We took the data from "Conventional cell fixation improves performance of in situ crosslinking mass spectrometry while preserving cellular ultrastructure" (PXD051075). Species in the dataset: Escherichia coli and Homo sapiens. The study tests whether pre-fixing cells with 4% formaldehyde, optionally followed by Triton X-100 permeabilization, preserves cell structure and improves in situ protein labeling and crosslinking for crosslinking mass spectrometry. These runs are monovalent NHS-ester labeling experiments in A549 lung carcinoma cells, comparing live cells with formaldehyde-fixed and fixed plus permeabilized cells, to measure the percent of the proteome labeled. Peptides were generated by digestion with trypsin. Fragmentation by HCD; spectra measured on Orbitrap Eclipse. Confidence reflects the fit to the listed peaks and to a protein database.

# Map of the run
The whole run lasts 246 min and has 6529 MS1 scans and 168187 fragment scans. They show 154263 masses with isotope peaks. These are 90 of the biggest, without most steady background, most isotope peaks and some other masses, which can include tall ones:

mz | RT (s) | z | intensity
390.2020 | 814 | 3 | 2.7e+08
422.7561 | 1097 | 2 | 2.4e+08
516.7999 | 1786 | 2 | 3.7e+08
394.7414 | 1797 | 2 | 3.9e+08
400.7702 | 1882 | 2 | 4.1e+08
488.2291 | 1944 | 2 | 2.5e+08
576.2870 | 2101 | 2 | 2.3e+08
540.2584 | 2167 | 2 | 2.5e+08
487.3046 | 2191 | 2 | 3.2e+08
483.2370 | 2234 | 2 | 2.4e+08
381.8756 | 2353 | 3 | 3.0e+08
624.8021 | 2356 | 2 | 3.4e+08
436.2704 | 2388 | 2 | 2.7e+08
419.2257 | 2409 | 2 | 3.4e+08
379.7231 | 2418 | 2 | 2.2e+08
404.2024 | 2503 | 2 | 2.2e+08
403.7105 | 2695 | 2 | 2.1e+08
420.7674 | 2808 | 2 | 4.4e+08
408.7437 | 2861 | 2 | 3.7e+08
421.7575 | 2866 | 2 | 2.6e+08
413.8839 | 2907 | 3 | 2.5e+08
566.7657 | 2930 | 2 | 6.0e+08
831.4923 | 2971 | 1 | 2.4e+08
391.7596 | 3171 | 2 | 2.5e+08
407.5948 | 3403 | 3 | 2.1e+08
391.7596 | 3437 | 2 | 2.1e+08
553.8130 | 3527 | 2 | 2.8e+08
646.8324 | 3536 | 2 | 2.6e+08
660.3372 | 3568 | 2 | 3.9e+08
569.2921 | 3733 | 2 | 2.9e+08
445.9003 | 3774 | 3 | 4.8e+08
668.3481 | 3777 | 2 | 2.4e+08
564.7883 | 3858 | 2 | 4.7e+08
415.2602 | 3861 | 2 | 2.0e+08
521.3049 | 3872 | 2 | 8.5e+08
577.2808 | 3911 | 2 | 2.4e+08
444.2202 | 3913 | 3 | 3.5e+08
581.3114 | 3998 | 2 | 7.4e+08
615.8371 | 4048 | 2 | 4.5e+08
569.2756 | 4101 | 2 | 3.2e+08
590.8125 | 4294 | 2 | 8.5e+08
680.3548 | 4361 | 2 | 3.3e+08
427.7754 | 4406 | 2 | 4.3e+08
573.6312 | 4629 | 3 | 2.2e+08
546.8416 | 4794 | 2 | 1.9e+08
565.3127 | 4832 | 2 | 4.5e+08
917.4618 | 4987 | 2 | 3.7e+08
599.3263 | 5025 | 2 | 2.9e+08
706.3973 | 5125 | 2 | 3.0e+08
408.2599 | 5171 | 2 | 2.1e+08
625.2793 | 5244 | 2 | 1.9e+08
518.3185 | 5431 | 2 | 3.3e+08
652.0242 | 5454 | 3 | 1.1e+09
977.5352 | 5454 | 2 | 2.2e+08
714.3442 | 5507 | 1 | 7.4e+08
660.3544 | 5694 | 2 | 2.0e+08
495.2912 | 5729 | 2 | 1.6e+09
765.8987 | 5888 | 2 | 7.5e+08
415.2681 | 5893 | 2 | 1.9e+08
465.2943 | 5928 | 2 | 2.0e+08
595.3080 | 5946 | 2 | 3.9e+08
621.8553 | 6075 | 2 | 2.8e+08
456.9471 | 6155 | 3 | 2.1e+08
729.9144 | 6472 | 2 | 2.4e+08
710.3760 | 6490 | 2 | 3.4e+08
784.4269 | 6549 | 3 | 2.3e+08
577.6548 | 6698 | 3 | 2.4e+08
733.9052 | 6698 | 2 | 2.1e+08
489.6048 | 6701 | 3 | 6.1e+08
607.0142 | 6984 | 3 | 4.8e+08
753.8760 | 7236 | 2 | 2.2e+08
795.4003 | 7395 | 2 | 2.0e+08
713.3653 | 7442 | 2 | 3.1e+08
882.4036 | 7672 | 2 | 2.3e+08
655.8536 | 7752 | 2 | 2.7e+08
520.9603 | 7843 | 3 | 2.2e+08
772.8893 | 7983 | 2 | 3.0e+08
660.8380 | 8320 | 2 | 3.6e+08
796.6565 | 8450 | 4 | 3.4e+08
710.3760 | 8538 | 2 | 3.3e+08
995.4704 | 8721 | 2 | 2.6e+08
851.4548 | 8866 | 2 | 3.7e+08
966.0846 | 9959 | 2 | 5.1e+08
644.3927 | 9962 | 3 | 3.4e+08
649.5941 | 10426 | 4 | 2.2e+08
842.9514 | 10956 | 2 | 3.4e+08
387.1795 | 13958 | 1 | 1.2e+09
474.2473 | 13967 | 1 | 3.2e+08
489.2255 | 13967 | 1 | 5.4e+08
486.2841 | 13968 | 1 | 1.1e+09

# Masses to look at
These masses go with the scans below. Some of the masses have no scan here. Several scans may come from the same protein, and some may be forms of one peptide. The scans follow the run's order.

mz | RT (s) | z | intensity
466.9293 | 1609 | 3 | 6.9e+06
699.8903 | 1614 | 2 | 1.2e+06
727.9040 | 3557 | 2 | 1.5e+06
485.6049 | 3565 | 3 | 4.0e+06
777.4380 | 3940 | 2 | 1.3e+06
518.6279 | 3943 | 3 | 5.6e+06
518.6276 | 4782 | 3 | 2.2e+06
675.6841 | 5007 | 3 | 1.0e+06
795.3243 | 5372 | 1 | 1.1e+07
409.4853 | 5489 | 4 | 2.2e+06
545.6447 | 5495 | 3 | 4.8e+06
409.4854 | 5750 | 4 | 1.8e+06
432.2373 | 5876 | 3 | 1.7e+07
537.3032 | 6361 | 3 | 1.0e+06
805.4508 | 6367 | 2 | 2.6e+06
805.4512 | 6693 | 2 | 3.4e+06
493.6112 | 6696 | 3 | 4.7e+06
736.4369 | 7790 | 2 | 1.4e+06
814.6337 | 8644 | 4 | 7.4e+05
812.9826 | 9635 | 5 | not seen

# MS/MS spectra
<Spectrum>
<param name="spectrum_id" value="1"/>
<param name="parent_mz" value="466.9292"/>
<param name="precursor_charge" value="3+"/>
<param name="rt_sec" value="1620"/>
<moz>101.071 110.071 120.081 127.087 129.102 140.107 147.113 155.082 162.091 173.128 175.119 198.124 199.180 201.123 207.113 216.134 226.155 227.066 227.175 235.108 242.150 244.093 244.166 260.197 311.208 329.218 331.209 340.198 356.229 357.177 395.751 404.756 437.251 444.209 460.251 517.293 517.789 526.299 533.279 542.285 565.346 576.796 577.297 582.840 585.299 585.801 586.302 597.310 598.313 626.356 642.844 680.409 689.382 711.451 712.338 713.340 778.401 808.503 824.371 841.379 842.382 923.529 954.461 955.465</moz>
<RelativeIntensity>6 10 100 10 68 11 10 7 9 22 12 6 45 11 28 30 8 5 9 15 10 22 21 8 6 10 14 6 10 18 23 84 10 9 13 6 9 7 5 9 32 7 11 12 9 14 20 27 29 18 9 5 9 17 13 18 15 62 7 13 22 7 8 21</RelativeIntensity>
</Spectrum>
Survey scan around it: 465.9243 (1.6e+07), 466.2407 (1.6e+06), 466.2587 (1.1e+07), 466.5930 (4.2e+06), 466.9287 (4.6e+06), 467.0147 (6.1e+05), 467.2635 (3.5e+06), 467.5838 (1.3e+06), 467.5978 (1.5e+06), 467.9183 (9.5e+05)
Annotated peaks:
147.113 → y1 +K
244.166 → y2 +P
711.451 → y6
356.229 → y6^2
808.503 → y7 +P
404.756 → y7^2
923.529 → y8 +D
526.299 → y9^2 +Q
582.840 → y10^2 +L
626.356 → y11^2 +S
235.108 → b2 +FS
129.102 → y1-18
226.155 → y2-18
517.293 → y9-18^2
517.789 → y9-17^2
207.113 → a2
340.198 → internal-PNK
357.177 → internal-LQD
437.251 → internal-PPNK
444.209 → internal-SLQD
565.346 → internal-PPNKK
101.071 → Imm-Q
120.081 → Imm-F
Best candidate: FSLQDPPNKKPK [high, 99%]
From: UDP-glucose 6-dehydrogenase (UGDH, O60701)

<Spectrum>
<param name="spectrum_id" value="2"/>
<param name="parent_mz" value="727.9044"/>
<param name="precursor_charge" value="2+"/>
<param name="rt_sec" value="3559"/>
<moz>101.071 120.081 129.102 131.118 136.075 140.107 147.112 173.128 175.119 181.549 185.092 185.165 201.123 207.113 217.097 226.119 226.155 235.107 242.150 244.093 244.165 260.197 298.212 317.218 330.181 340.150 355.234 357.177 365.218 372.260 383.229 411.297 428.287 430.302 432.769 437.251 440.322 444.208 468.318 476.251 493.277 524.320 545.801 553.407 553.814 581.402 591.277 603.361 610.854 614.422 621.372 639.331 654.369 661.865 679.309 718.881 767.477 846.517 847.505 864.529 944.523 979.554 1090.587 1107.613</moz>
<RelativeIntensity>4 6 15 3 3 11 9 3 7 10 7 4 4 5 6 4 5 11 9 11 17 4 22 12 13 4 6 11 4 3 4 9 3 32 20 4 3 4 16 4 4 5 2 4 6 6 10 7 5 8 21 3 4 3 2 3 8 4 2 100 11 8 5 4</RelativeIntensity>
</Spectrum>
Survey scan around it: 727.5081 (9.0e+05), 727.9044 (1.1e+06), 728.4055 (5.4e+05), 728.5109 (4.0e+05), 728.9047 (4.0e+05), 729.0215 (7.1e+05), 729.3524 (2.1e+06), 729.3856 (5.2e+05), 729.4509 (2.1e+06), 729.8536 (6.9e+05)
Against scan 1, the neutral mass is about 56.03 Da heavier. Shared peaks include scan 1's b2, y1 and y2. Moved by the same mass, divided by the ion's charge: that scan's y6 to 767.477, y7 to 864.529, y7^2 to 432.769, y8 to 979.554, y10^2 to 610.854.
Annotated peaks:
147.112 → y1 +K
244.165 → y2 +P
372.260 → y3 +K
767.477 → y6 +PNK[Propionyl]
864.529 → y7 +P
432.769 → y7^2
979.554 → y8 +D
1107.613 → y9 +Q
610.854 → y10^2 +L
654.369 → y11^2 +S
235.107 → b2 +FS
476.251 → b4 +LQ
591.277 → b5 +D
129.102 → y1-18
226.155 → y2-18
355.234 → y3-17
847.505 → y7-17
1090.587 → y9-17
545.801 → y9-17^2
217.097 → b2-18
330.181 → b3-18
207.113 → a2
173.128 → internal-SL-28
201.123 → internal-SL
242.150 → internal-LQ
244.093 → internal-QD
357.177 → internal-LQD
444.208 → internal-SLQD
493.277 → internal-PPNK[Propionyl]
524.320 → internal-PNK[Propionyl]K
621.372 → internal-PPNK[Propionyl]K
101.071 → Imm-Q
120.081 → Imm-F
Best candidate: FSLQDPPNK[Propionyl]KPK [medium, 65%] or FSLQDPPNKK[Propionyl]PK [very low, 20%]
From: UDP-glucose 6-dehydrogenase (UGDH, O60701)

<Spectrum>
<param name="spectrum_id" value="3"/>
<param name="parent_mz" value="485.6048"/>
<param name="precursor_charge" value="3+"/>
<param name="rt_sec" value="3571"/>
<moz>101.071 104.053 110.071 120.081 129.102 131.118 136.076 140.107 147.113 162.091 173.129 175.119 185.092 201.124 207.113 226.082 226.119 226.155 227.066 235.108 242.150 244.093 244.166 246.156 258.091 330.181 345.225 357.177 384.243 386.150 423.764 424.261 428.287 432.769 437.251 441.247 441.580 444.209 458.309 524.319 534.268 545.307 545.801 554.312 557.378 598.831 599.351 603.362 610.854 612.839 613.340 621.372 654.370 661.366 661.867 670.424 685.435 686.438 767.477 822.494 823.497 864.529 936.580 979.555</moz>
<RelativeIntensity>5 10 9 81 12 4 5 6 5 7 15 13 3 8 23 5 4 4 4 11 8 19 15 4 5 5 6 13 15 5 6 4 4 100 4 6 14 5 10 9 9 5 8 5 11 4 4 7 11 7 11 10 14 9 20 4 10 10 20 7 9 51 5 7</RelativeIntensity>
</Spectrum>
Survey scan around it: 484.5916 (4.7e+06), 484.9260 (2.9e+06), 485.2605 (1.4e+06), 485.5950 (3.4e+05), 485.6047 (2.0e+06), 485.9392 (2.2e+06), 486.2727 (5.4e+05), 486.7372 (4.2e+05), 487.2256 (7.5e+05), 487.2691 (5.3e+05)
Against scan 1, the neutral mass is about 56.03 Da heavier. The peaks in common include scan 1's b2, y1 and y2. Moved by the same mass, divided by the ion's charge: scan 1's y6 to 767.477, y6^2 to 384.243, y7 to 864.529, y7^2 to 432.769, y8 to 979.555.
Annotated peaks:
147.113 → y1 +K
244.166 → y2 +P
428.287 → y3 +K[Propionyl]
670.424 → y5 +NK
767.477 → y6 +P
384.243 → y6^2
864.529 → y7 +P
432.769 → y7^2
979.555 → y8 +D
554.312 → y9^2 +Q
610.854 → y10^2 +L
654.370 → y11^2 +S
235.108 → b2 +FS
129.102 → y1-18
226.155 → y2-18
545.307 → y9-18^2
545.801 → y9-17^2
330.181 → b3-18
207.113 → a2
173.129 → internal-SL-28
201.124 → internal-SL
242.150 → internal-LQ
244.093 → internal-QD
357.177 → internal-LQD
437.251 → internal-PPNK
444.209 → internal-SLQD
524.319 → internal-PNKK[Propionyl]
621.372 → internal-PPNKK[Propionyl]
101.071 → Imm-Q
120.081 → Imm-F
Best candidate: FSLQDPPNKK[Propionyl]PK [fairly high, 85%] or none of these [very low, 15%]
From: UDP-glucose 6-dehydrogenase (UGDH, O60701)

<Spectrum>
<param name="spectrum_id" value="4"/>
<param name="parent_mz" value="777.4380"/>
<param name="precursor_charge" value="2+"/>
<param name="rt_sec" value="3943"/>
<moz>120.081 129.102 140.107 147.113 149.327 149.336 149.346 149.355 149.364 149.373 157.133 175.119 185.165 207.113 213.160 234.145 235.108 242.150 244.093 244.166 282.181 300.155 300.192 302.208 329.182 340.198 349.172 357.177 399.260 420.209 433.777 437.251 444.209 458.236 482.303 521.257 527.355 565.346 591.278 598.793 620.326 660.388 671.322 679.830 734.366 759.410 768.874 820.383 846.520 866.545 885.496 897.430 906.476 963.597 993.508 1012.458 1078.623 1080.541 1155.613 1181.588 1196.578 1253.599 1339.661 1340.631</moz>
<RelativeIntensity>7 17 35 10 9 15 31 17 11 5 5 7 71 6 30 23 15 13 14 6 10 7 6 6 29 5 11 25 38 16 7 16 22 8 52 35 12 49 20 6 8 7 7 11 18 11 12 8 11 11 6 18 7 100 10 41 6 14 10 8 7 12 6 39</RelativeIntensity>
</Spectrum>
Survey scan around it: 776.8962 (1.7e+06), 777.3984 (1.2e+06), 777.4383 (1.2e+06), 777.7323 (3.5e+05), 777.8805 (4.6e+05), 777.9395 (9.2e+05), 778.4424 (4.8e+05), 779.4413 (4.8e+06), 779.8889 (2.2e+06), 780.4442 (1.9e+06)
Against scan 3, this peptide measures about 99.07 Da heavier. Recurring here: scan 3's b2. Shifted by that mass, divided by the ion's charge: scan 3's y3 to 527.355 (y4 here), y6 to 866.545 (y7 here), y6^2 to 433.777 (y7^2 here), y7 to 963.597 (y8 here), y7^2 to 482.303 (y8^2 here).
Annotated peaks:
302.208 → y2 +K[Propionyl]V
399.260 → y3 +P
527.355 → y4 +K
866.545 → y7 +PNK
433.777 → y7^2
963.597 → y8 +P
482.303 → y8^2
1078.623 → y9 +D
660.388 → y11^2 +LQ
235.108 → b2 +FS
591.278 → b5 +LQD
1155.613 → b10
458.236 → b4-18
207.113 → a2
329.182 → internal-SLQ
340.198 → internal-PNK
357.177 → internal-LQD
437.251 → internal-PPNK
444.209 → internal-SLQD
565.346 → internal-PPNKK
120.081 → Imm-F
Best candidate: FSLQDPPNKKPK[Propionyl]V [fairly high, 85%] or none of these [very low, 15%]
From: UDP-glucose 6-dehydrogenase (UGDH, O60701)

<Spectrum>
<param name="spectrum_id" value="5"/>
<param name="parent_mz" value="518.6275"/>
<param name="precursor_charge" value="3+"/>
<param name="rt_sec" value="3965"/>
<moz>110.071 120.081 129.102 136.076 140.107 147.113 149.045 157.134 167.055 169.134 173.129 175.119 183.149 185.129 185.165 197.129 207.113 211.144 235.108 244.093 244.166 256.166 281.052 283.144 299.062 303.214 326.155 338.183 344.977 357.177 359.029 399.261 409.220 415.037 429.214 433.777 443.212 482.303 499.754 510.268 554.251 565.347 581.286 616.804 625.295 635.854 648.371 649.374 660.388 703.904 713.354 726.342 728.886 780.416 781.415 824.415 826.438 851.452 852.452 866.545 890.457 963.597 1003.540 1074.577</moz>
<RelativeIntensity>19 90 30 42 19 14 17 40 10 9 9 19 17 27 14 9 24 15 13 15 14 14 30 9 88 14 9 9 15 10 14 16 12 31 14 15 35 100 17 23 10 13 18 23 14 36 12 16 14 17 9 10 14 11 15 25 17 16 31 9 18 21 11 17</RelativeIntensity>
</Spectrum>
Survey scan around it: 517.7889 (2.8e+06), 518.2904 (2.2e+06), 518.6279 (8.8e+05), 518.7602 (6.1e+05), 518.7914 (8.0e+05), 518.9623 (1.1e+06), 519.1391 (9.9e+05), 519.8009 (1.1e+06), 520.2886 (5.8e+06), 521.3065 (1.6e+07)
Annotated peaks:
399.261 → y3 +PK[Propionyl]V
866.545 → y7
433.777 → y7^2
963.597 → y8 +P
482.303 → y8^2
660.388 → y11^2 +LQD
703.904 → y12^2 +S
235.108 → b2 +FS
207.113 → a2
357.177 → internal-LQD
565.347 → internal-PPNKK
120.081 → Imm-F
Best candidate: FSLQDPPNKKPK[Propionyl]V [very low, 35%] or none of these [medium, 65%]
From: UDP-glucose 6-dehydrogenase (UGDH, O60701), if the peptide is right

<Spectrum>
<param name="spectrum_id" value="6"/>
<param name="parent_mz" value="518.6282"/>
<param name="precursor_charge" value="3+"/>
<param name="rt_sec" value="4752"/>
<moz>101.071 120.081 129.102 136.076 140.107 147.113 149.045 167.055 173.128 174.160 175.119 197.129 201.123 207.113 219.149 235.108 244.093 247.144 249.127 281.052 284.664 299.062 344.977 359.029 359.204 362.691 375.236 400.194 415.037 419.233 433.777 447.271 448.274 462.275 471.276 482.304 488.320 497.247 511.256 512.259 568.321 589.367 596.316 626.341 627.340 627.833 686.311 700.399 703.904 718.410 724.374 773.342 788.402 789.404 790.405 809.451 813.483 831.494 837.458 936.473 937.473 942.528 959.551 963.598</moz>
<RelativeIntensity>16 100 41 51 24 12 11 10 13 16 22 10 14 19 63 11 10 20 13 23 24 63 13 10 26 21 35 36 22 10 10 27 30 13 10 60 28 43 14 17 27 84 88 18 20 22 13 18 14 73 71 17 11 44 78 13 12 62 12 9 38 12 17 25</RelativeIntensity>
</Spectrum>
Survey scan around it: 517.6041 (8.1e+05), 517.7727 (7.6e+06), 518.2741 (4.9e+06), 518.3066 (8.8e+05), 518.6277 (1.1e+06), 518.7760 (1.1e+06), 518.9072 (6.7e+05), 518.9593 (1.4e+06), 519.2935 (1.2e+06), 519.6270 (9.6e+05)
Annotated peaks:
433.777 → y7^2
963.598 → y8 +P
482.304 → y8^2
703.904 → y12^2
235.108 → b2 +FS
207.113 → a2
101.071 → Imm-Q
120.081 → Imm-F
Best candidate: FSLQDPPNKKPK[Propionyl]V [very low, 25%] or FSLQDPPNKK[Propionyl]PKV [very low, 5%] or FSLQDPPNK[Propionyl]KPKV [very low, 5%] or none of these [medium, 65%]
From: UDP-glucose 6-dehydrogenase (UGDH, O60701), if the peptide is right

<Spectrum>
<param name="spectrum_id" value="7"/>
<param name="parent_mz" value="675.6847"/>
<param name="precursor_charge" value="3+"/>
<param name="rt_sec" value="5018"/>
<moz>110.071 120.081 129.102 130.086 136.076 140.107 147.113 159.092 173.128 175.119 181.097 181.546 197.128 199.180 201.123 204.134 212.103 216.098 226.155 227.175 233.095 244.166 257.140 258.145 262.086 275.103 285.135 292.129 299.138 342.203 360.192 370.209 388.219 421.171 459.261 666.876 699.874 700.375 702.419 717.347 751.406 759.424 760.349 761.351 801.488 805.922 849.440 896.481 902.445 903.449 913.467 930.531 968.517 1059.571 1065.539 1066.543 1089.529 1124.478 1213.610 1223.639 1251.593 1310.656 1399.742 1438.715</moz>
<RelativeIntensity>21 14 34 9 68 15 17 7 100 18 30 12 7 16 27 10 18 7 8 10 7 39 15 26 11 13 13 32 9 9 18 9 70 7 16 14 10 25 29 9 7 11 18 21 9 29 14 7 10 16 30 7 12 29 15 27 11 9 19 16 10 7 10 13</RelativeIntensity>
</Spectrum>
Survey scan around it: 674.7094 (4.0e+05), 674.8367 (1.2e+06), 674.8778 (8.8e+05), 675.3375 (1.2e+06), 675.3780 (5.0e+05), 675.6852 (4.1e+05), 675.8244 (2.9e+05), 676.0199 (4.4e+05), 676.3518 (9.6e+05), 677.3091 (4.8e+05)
Annotated peaks:
147.113 → y1 +K
204.134 → y2 +G
388.219 → y4 +PS
968.517 → y10
699.874 → y14^2
201.123 → b2 +SI
258.145 → b3 +G
129.102 → y1-18
130.086 → y1-17
370.209 → y4-18
173.128 → a2
216.098 → internal-GAS
110.071 → Imm-H
120.081 → Imm-F
Best candidate: SIGASPNPFSVHTATAVPSGK [fairly high, 90%]
From: DNA polymerase alpha catalytic subunit (POLA1, P09884)

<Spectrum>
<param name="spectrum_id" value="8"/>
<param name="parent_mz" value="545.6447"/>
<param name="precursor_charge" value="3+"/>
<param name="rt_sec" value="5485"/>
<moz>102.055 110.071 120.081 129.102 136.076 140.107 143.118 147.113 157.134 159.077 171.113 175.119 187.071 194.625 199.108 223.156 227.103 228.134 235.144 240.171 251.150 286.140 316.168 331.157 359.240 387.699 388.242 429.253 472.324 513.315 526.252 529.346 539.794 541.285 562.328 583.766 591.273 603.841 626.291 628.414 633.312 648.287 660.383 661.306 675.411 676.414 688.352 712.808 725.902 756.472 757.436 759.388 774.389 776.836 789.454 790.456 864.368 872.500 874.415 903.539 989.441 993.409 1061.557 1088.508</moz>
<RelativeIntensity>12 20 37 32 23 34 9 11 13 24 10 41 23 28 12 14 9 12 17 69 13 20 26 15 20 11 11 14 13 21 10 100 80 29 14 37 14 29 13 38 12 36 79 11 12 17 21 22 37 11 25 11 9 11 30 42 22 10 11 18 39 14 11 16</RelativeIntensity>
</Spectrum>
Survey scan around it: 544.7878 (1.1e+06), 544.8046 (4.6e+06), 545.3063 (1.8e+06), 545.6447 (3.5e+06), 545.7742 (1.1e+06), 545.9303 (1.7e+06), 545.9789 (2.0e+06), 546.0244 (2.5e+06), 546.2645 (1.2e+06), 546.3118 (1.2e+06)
Annotated peaks:
175.119 → y1 +R
388.242 → y3 +GR
194.625 → y3^2
539.794 → y9^2
603.841 → y10^2 +K
660.383 → y11^2 +L
725.902 → y12^2 +M
316.168 → b2 +K[Propionyl]M
429.253 → b3 +L
872.500 → b7
633.312 → y5-17
1061.557 → y9-17
157.134 → a1
120.081 → Imm-F
Best candidate: K[Propionyl]MLKPAFIFDGRR [fairly high, 90%]
From: UDP-glucose 6-dehydrogenase (UGDH, O60701)

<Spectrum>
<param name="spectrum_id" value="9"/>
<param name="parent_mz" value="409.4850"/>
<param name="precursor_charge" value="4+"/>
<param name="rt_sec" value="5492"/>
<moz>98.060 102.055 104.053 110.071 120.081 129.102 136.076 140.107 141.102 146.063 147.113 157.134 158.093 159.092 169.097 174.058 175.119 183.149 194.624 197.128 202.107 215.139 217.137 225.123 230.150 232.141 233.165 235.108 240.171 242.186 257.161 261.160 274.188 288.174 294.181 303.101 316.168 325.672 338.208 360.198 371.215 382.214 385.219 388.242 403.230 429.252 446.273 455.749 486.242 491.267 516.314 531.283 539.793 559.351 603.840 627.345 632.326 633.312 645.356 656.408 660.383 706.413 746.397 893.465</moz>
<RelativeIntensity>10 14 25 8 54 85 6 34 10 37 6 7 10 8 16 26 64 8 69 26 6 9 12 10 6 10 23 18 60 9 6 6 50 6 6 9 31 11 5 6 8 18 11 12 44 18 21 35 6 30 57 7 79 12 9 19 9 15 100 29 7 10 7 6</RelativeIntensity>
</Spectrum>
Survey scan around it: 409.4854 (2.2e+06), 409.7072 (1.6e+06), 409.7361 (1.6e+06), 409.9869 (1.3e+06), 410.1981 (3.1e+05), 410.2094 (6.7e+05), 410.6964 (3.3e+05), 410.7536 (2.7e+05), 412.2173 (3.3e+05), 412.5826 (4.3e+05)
Same neutral mass as scan 8, in a different charge state and at about the same time. Shared peaks include that scan's b2, b3, y1, y3, y3^2, y9^2, y10^2 and y11^2.
Annotated peaks:
175.119 → y1 +R
388.242 → y3 +GR
194.624 → y3^2
325.672 → y5^2 +FD
382.214 → y6^2 +I
455.749 → y7^2 +F
491.267 → y8^2 +A
539.793 → y9^2 +P
360.198 → y9^3
603.840 → y10^2 +K
660.383 → y11^2 +L
316.168 → b2 +K[Propionyl]M
429.252 → b3 +L
158.093 → y1-17
371.215 → y3-17
486.242 → y4-17
632.326 → y5-18
633.312 → y5-17
746.397 → y6-17
893.465 → y7-17
531.283 → y9-17^2
157.134 → a1
288.174 → a2
104.053 → Imm-M
120.081 → Imm-F
Best candidate: K[Propionyl]MLKPAFIFDGRR [low, 50%] or [Propionyl]-KMLKPAFIFDGRR [very low, 15%] or none of these [very low, 35%]
From: UDP-glucose 6-dehydrogenase (UGDH, O60701), if the peptide is right

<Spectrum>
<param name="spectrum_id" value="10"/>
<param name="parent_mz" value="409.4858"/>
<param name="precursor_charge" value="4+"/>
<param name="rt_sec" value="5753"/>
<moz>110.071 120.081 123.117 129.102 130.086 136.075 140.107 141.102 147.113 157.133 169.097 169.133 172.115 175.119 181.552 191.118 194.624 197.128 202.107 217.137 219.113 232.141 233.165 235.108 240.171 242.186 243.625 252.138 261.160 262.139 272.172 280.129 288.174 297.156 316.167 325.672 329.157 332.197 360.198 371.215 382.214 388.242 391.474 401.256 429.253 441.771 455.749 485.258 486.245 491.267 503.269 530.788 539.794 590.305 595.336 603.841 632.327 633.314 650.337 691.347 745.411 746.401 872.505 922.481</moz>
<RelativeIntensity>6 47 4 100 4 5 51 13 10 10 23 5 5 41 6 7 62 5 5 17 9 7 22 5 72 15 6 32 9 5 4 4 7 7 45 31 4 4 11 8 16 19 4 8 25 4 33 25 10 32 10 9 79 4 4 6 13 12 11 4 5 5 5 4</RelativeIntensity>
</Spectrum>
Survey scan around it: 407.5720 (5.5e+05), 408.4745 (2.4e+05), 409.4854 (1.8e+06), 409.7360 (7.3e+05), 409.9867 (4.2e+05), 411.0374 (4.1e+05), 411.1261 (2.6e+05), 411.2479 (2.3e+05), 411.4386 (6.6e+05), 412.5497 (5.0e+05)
The same neutral mass as scan 8, at another charge, but 4 min later. Recurring here: scan 8's b2, b3, b7, y1, y3, y3^2, y9^2 and y10^2.
Annotated peaks:
175.119 → y1 +R
388.242 → y3 +GR
194.624 → y3^2
130.086 → y3^3
503.269 → y4 +D
252.138 → y4^2
650.337 → y5 +F
325.672 → y5^2
382.214 → y6^2 +I
455.749 → y7^2 +F
491.267 → y8^2 +A
539.794 → y9^2 +P
360.198 → y9^3
603.841 → y10^2 +K
316.167 → b2 +K[Propionyl]M
429.253 → b3 +L
872.505 → b7
371.215 → y3-17
485.258 → y4-18
486.245 → y4-17
243.625 → y4-17^2
632.327 → y5-18
633.314 → y5-17
745.411 → y6-18
746.401 → y6-17
530.788 → y9-18^2
157.133 → a1
288.174 → a2
401.256 → a3
141.102 → internal-PA-28
169.097 → internal-PA
191.118 → internal-AF-28
219.113 → internal-AF
233.165 → internal-FI-28
242.186 → internal-LK
261.160 → internal-FI
329.157 → internal-DGR
332.197 → internal-AFI
691.347 → internal-PAFIFD
120.081 → Imm-F
Best candidate: K[Propionyl]MLKPAFIFDGRR [low, 60%] or [Propionyl]-KMLKPAFIFDGRR [very low, 15%] or none of these [very low, 25%]
From: UDP-glucose 6-dehydrogenase (UGDH, O60701), if the peptide is right

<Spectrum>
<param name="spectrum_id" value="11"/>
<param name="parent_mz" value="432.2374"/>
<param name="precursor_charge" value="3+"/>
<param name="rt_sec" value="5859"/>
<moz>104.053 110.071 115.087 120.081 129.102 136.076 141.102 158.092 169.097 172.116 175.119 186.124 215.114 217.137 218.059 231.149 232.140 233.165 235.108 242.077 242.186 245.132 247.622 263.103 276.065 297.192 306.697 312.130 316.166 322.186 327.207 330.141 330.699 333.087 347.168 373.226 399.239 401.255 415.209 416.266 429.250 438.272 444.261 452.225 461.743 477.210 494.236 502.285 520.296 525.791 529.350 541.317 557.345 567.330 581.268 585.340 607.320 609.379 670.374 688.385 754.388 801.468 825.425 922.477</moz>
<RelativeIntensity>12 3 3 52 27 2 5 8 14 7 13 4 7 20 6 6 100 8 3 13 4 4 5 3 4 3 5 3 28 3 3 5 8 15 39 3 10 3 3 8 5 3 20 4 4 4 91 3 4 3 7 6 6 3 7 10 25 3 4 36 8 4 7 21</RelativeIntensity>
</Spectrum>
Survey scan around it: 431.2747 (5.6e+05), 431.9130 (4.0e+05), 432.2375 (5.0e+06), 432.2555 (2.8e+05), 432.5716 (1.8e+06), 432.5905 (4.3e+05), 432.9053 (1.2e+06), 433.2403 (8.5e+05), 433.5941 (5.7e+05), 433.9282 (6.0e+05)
Annotated peaks:
175.119 → y1 +R
232.140 → y2 +G
347.168 → y3 +D
494.236 → y4 +F
247.622 → y4^2
607.320 → y5 +I
754.388 → y6 +F
825.425 → y7 +A
922.477 → y8 +P
461.743 → y8^2
525.791 → y9^2 +K
245.132 → b2 +ML
373.226 → b3 +K
541.317 → b5 +PA
688.385 → b6 +F
801.468 → b7 +I
158.092 → y1-17
215.114 → y2-17
330.141 → y3-17
477.210 → y4-17
670.374 → b6-18
217.137 → a2
141.102 → internal-PA-28
169.097 → internal-PA
235.108 → internal-FD-28
242.186 → internal-LK
263.103 → internal-FD
297.192 → internal-KPA
316.166 → internal-PAF
429.250 → internal-PAFI
444.261 → internal-KPAF
104.053 → Imm-M
120.081 → Imm-F
Best candidate: MLKPAFIFDGR [high, 99%]
From: UDP-glucose 6-dehydrogenase (UGDH, O60701)

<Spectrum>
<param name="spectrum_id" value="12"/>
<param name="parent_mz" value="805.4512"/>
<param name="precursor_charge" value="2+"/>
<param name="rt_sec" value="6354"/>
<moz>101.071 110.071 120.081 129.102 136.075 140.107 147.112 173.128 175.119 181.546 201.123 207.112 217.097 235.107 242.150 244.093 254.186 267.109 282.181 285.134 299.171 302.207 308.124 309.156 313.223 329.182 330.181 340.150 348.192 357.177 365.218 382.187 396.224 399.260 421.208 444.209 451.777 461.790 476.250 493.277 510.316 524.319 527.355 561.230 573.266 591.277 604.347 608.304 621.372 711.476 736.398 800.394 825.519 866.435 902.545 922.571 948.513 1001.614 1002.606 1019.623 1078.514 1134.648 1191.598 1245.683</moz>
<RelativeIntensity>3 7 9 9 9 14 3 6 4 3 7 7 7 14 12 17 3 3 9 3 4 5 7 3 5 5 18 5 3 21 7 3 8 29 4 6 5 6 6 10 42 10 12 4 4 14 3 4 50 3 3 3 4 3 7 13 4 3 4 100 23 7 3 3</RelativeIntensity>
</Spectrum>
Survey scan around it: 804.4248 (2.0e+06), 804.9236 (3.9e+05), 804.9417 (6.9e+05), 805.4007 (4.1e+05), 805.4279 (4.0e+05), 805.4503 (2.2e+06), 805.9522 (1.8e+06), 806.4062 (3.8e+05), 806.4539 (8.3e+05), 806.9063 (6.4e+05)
Relative to scan 4, this peptide measures about 56.03 Da heavier. Recurring here: scan 4's b2, b5, y2, y3 and y4. Moved by the same mass, divided by the ion's charge: scan 4's y7 to 922.571, y7^2 to 461.790, y8 to 1019.623, y8^2 to 510.316, y9 to 1134.648.
Annotated peaks:
302.207 → y2 +K[Propionyl]V
399.260 → y3 +P
527.355 → y4 +K
711.476 → y5 +K[Propionyl]
825.519 → y6 +N
922.571 → y7 +P
461.790 → y7^2
1019.623 → y8 +P
510.316 → y8^2
1134.648 → y9 +D
235.107 → b2 +FS
348.192 → b3 +L
476.250 → b4 +Q
591.277 → b5 +D
1002.606 → y8-17
1245.683 → y10-17
217.097 → b2-18
330.181 → b3-18
573.266 → b5-18
207.112 → a2
173.128 → internal-SL-28
201.123 → internal-SL
242.150 → internal-LQ
244.093 → internal-QD
254.186 → internal-PK[Propionyl]-28
282.181 → internal-PK[Propionyl]
299.171 → internal-NK[Propionyl]
309.156 → internal-PPN
313.223 → internal-K[Propionyl]K
329.182 → internal-SLQ
357.177 → internal-LQD
396.224 → internal-PNK[Propionyl]
444.209 → internal-SLQD
493.277 → internal-PPNK[Propionyl]
524.319 → internal-PNK[Propionyl]K
621.372 → internal-PPNK[Propionyl]K
101.071 → Imm-Q
120.081 → Imm-F
Best candidate: FSLQDPPNK[Propionyl]KPK[Propionyl]V [fairly high, 85%] or none of these [very low, 15%]
From: UDP-glucose 6-dehydrogenase (UGDH, O60701)

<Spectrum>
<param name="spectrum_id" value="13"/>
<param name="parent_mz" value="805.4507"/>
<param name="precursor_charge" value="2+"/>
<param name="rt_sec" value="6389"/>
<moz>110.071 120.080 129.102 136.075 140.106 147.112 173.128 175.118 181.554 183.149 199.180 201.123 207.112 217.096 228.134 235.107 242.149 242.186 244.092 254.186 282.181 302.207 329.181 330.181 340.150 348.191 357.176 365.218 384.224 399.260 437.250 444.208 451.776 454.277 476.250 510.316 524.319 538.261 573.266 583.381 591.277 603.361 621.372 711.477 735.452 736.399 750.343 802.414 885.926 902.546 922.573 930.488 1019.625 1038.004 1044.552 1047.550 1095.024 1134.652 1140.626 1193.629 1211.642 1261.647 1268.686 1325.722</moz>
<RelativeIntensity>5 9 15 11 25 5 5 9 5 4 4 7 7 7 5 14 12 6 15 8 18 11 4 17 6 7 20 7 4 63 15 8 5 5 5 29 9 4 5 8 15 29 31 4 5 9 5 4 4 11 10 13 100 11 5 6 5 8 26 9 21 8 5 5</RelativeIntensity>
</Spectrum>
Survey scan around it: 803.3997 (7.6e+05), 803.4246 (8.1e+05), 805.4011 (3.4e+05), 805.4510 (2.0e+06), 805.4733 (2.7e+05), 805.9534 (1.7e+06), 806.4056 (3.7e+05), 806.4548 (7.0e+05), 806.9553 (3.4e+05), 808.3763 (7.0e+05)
The same precursor as scan 12. A modification may sit on another residue here, which would move the fragments between the two sites. The peaks in common include scan 12's b5, y2, y3, y5, y7, y8, y8^2 and y9.
Annotated peaks:
302.207 → y2 +K[Propionyl]V
399.260 → y3 +P
583.381 → y4 +K[Propionyl]
711.477 → y5 +K
922.573 → y7 +PN
1019.625 → y8 +P
510.316 → y8^2
1134.652 → y9 +D
235.107 → b2 +FS
348.191 → b3 +L
476.250 → b4 +Q
591.277 → b5 +D
1211.642 → b10
217.096 → b2-18
330.181 → b3-18
573.266 → b5-18
1193.629 → b10-18
207.112 → a2
173.128 → internal-SL-28
201.123 → internal-SL
242.149 → internal-LQ
244.092 → internal-QD
254.186 → internal-K[Propionyl]P-28
282.181 → internal-K[Propionyl]P
329.181 → internal-SLQ
357.176 → internal-LQD
437.250 → internal-PPNK
444.208 → internal-SLQD
524.319 → internal-PNKK[Propionyl]
621.372 → internal-PPNKK[Propionyl]
120.080 → Imm-F
Best candidate: FSLQDPPNKK[Propionyl]PK[Propionyl]V [fairly high, 90%]
From: UDP-glucose 6-dehydrogenase (UGDH, O60701)

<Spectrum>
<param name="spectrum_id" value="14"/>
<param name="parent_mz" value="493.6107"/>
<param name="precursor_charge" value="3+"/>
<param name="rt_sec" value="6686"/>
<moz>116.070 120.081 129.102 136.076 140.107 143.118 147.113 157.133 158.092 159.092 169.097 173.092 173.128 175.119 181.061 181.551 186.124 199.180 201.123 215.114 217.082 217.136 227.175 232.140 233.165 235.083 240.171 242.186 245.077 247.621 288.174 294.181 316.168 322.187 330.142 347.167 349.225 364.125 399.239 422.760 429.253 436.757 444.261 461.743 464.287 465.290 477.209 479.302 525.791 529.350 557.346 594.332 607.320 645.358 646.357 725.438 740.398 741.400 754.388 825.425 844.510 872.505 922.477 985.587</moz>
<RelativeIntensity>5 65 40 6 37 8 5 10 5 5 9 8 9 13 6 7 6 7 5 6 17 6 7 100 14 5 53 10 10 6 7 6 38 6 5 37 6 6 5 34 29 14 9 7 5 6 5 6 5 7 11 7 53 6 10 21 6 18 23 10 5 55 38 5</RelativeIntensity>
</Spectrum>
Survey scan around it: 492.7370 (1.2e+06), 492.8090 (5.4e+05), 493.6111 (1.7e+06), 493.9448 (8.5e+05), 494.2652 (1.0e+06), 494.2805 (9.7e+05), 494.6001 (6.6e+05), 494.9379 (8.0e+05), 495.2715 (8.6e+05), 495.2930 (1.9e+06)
Compared with scan 8, the neutral mass is about 156.10 Da lighter. Recurring here: that scan's b2, b3, b7 and y1. Shifted by that mass, divided by the ion's charge: scan 8's y3 to 232.140 (y2 here), y9^2 to 461.743 (y8^2 here), y10^2 to 525.791 (y9^2 here).
Annotated peaks:
175.119 → y1 +R
232.140 → y2 +G
347.167 → y3 +D
247.621 → y4^2 +F
607.320 → y5 +I
754.388 → y6 +F
825.425 → y7 +A
922.477 → y8 +P
461.743 → y8^2
525.791 → y9^2 +K
316.168 → b2 +K[Propionyl]M
429.253 → b3 +L
557.346 → b4 +K
725.438 → b6 +PA
872.505 → b7 +F
436.757 → b7^2
985.587 → b8 +I
158.092 → y1-17
215.114 → y2-17
330.142 → y3-17
477.209 → y4-17
157.133 → a1
288.174 → a2
529.350 → a4
844.510 → a7
169.097 → internal-PA
242.186 → internal-LK
444.261 → internal-KPAF
120.081 → Imm-F
Best candidate: K[Propionyl]MLKPAFIFDGR [medium, 70%] or [Propionyl]-KMLKPAFIFDGR [very low, 5%] or none of these [very low, 25%]
From: UDP-glucose 6-dehydrogenase (UGDH, O60701), if the peptide is right

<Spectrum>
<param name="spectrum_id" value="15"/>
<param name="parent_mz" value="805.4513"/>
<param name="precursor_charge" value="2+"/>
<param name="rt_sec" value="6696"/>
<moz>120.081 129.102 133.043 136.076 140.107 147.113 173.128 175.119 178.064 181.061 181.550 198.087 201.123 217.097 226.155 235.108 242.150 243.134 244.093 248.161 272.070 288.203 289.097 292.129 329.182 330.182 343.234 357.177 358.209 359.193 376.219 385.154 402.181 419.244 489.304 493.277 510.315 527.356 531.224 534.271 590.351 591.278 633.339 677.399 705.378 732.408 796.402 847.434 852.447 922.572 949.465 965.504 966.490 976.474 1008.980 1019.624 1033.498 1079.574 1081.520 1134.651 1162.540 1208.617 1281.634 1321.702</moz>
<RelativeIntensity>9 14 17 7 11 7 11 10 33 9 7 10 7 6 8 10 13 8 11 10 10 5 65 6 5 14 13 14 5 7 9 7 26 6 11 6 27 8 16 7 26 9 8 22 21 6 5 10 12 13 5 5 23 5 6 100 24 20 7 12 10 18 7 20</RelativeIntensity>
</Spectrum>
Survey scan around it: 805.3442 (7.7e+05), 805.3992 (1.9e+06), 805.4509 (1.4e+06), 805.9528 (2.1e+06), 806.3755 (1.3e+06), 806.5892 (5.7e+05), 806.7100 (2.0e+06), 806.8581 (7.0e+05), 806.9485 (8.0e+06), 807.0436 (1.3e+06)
The same precursor as scan 12, but 6 min later. A modification may sit on another residue here, which would move the fragments between the two sites. Shared peaks include scan 12's b2, b5, y4, y7, y8, y8^2 and y9.
Annotated peaks:
343.234 → y3 +PKV
527.356 → y4 +K[Propionyl]
922.572 → y7 +PNK[Propionyl]
1019.624 → y8 +P
510.315 → y8^2
1134.651 → y9 +D
235.108 → b2 +FS
591.278 → b5 +LQD
217.097 → b2-18
330.182 → b3-18
329.182 → internal-SLQ
357.177 → internal-LQD
493.277 → internal-PPNK[Propionyl]
677.399 → internal-PPNK[Propionyl]K[Propionyl]
120.081 → Imm-F
Best candidate: FSLQDPPNK[Propionyl]K[Propionyl]PKV [fairly high, 85%] or none of these [very low, 15%]
From: UDP-glucose 6-dehydrogenase (UGDH, O60701)

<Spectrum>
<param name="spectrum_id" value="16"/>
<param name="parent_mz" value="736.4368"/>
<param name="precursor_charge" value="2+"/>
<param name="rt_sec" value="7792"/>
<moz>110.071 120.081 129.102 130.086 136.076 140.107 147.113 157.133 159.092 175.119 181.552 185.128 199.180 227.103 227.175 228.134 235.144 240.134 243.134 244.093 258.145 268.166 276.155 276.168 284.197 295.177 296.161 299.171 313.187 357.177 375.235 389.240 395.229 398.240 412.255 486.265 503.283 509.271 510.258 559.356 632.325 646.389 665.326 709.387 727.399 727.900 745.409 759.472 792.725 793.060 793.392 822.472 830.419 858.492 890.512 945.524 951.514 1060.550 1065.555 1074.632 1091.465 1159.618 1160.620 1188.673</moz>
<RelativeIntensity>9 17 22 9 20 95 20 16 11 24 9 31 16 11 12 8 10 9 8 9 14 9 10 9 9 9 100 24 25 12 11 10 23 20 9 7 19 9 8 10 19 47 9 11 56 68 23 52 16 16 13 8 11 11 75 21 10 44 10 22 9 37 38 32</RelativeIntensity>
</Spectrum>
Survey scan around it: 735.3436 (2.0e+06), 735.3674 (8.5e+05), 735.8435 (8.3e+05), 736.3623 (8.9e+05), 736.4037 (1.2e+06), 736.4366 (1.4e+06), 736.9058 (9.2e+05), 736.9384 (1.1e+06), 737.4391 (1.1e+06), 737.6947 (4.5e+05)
Annotated peaks:
175.119 → y1 +R
276.168 → y2 +T
375.235 → y3 +V
559.356 → y4 +K[Propionyl]
646.389 → y5 +S
759.472 → y6 +I
890.512 → y7 +M
1074.632 → y8 +K[Propionyl]
1188.673 → y9 +N
185.128 → b2 +LA
284.197 → b3 +V
398.240 → b4 +N
157.133 → a2
Best candidate: LAVNK[Propionyl]MISK[Propionyl]VTR [fairly high, 90%]
From: Coatomer subunit gamma-1 (COPG1, Q9Y678)

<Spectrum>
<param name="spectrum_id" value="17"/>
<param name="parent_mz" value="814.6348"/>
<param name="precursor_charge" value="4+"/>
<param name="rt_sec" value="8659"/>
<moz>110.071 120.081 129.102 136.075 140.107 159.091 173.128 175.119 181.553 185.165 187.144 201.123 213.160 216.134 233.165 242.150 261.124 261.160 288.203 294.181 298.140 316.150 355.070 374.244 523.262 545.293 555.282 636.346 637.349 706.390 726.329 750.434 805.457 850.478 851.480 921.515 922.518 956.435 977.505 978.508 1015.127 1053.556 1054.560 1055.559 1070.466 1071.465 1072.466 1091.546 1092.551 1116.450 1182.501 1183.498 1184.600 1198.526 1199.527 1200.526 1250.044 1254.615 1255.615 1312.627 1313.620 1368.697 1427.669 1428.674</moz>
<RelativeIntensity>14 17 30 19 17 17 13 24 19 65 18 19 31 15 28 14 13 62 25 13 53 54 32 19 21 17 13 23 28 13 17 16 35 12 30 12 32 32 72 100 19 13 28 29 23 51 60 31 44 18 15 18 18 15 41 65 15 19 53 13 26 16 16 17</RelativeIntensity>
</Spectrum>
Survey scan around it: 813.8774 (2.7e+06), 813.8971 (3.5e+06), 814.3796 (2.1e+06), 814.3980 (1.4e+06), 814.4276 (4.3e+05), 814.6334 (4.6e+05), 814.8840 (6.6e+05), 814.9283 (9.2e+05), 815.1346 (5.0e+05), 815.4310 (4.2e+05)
Annotated peaks:
294.181 → y2 +FK
726.329 → y5 +WDM
1116.450 → y8 +C[Carbamidomethyl]TE
1427.669 → y11 +VVI
1250.044 → y21^2
1015.127 → y26^3
213.160 → b2 +LV
129.102 → y1-18
185.165 → a2
110.071 → Imm-H
120.081 → Imm-F
136.075 → Imm-Y
159.091 → Imm-W
1428.674 → y11 M+1
Best candidate: LVTISKDPYEAC[Carbamidomethyl]DGAHAVVIC[Carbamidomethyl]TEWDMFK [fairly high, 90%]
From: UDP-glucose 6-dehydrogenase (UGDH, O60701)
Probably mixed in: LSDEEMATILSFNR [z=2] - y1 175.119, b2 201.123, b3 316.150, y4 523.262, y5 636.346, y7 850.478, y8 921.515

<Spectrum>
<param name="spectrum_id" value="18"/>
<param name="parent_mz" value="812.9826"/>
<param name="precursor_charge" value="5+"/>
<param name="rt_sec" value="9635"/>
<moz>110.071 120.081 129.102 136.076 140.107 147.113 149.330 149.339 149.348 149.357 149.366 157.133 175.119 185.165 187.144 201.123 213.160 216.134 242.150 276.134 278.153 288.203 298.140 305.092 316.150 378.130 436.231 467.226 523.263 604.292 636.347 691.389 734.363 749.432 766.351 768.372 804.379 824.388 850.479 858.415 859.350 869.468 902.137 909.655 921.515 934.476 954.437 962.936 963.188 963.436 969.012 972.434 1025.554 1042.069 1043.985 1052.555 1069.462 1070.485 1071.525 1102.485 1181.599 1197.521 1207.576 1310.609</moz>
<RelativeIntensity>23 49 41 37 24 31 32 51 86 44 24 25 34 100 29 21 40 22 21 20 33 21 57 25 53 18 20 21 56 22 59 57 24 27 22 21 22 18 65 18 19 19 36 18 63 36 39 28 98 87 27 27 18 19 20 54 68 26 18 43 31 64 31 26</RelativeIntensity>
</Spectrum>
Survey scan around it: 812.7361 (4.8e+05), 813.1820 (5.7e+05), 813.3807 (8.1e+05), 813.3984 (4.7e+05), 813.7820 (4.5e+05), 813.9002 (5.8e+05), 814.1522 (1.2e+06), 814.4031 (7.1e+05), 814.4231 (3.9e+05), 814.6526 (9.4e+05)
Annotated peaks:
175.119 → y1 +R
467.226 → y3 +YE
824.388 → y6 +ELD
766.351 → y11^2
972.434 → y24^3
213.160 → b2 +LV
934.476 → y7-18
185.165 → a2
110.071 → Imm-H
120.081 → Imm-F
136.076 → Imm-Y
Best candidate: LVTISKDPYEAC[Carbamidomethyl]DGAHAVVIC[Carbamidomethyl]TEWDMFKELDYER [low, 60%] or none of these [low, 40%]
From: UDP-glucose 6-dehydrogenase (UGDH, O60701), if the peptide is right

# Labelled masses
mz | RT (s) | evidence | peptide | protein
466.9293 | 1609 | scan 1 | FSLQDPPNKKPK | UGDH
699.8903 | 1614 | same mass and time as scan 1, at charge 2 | FSLQDPPNKKPK | UGDH
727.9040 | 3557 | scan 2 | FSLQDPPNK[Propionyl]KPK (site uncertain) | UGDH
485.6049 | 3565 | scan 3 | FSLQDPPNKK[Propionyl]PK | UGDH
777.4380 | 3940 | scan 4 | FSLQDPPNKKPK[Propionyl]V | UGDH
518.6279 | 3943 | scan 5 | FSLQDPPNKKPK[Propionyl]V (only a guess) | UGDH, if the peptide is right
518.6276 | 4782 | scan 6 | FSLQDPPNKKPK[Propionyl]V (only a guess) | UGDH, if the peptide is right
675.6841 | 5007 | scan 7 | SIGASPNPFSVHTATAVPSGK | POLA1
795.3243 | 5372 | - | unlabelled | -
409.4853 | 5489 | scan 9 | K[Propionyl]MLKPAFIFDGRR (uncertain) | UGDH, if the peptide is right
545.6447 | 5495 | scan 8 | K[Propionyl]MLKPAFIFDGRR | UGDH
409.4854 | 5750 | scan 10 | K[Propionyl]MLKPAFIFDGRR (uncertain) | UGDH, if the peptide is right
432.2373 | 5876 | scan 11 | MLKPAFIFDGR | UGDH
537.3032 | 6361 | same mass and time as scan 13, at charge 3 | FSLQDPPNKK[Propionyl]PK[Propionyl]V | UGDH
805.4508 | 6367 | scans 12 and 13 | FSLQDPPNKK[Propionyl]PK[Propionyl]V | UGDH
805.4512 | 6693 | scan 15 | FSLQDPPNK[Propionyl]K[Propionyl]PKV | UGDH
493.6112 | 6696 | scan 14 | K[Propionyl]MLKPAFIFDGR (uncertain) | UGDH, if the peptide is right
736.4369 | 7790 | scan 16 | LAVNK[Propionyl]MISK[Propionyl]VTR | COPG1
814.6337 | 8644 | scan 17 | LVTISKDPYEAC[Carbamidomethyl]DGAHAVVIC[Carbamidomethyl]TEWDMFK | UGDH
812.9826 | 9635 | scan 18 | LVTISKDPYEAC[Carbamidomethyl]DGAHAVVIC[Carbamidomethyl]TEWDMFKELDYER (uncertain) | UGDH, if the peptide is right

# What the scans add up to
- Scans 1, 2, 3, 4, 8, 11, 12, 13, 15 and 17: 5 peptides of UDP-glucose 6-dehydrogenase (UGDH, O60701). These scans cover residues 394-421, 431-443 and 482-494 of its 494 residues. Scans 5, 6, 9, 10, 14 and 18 may belong here too.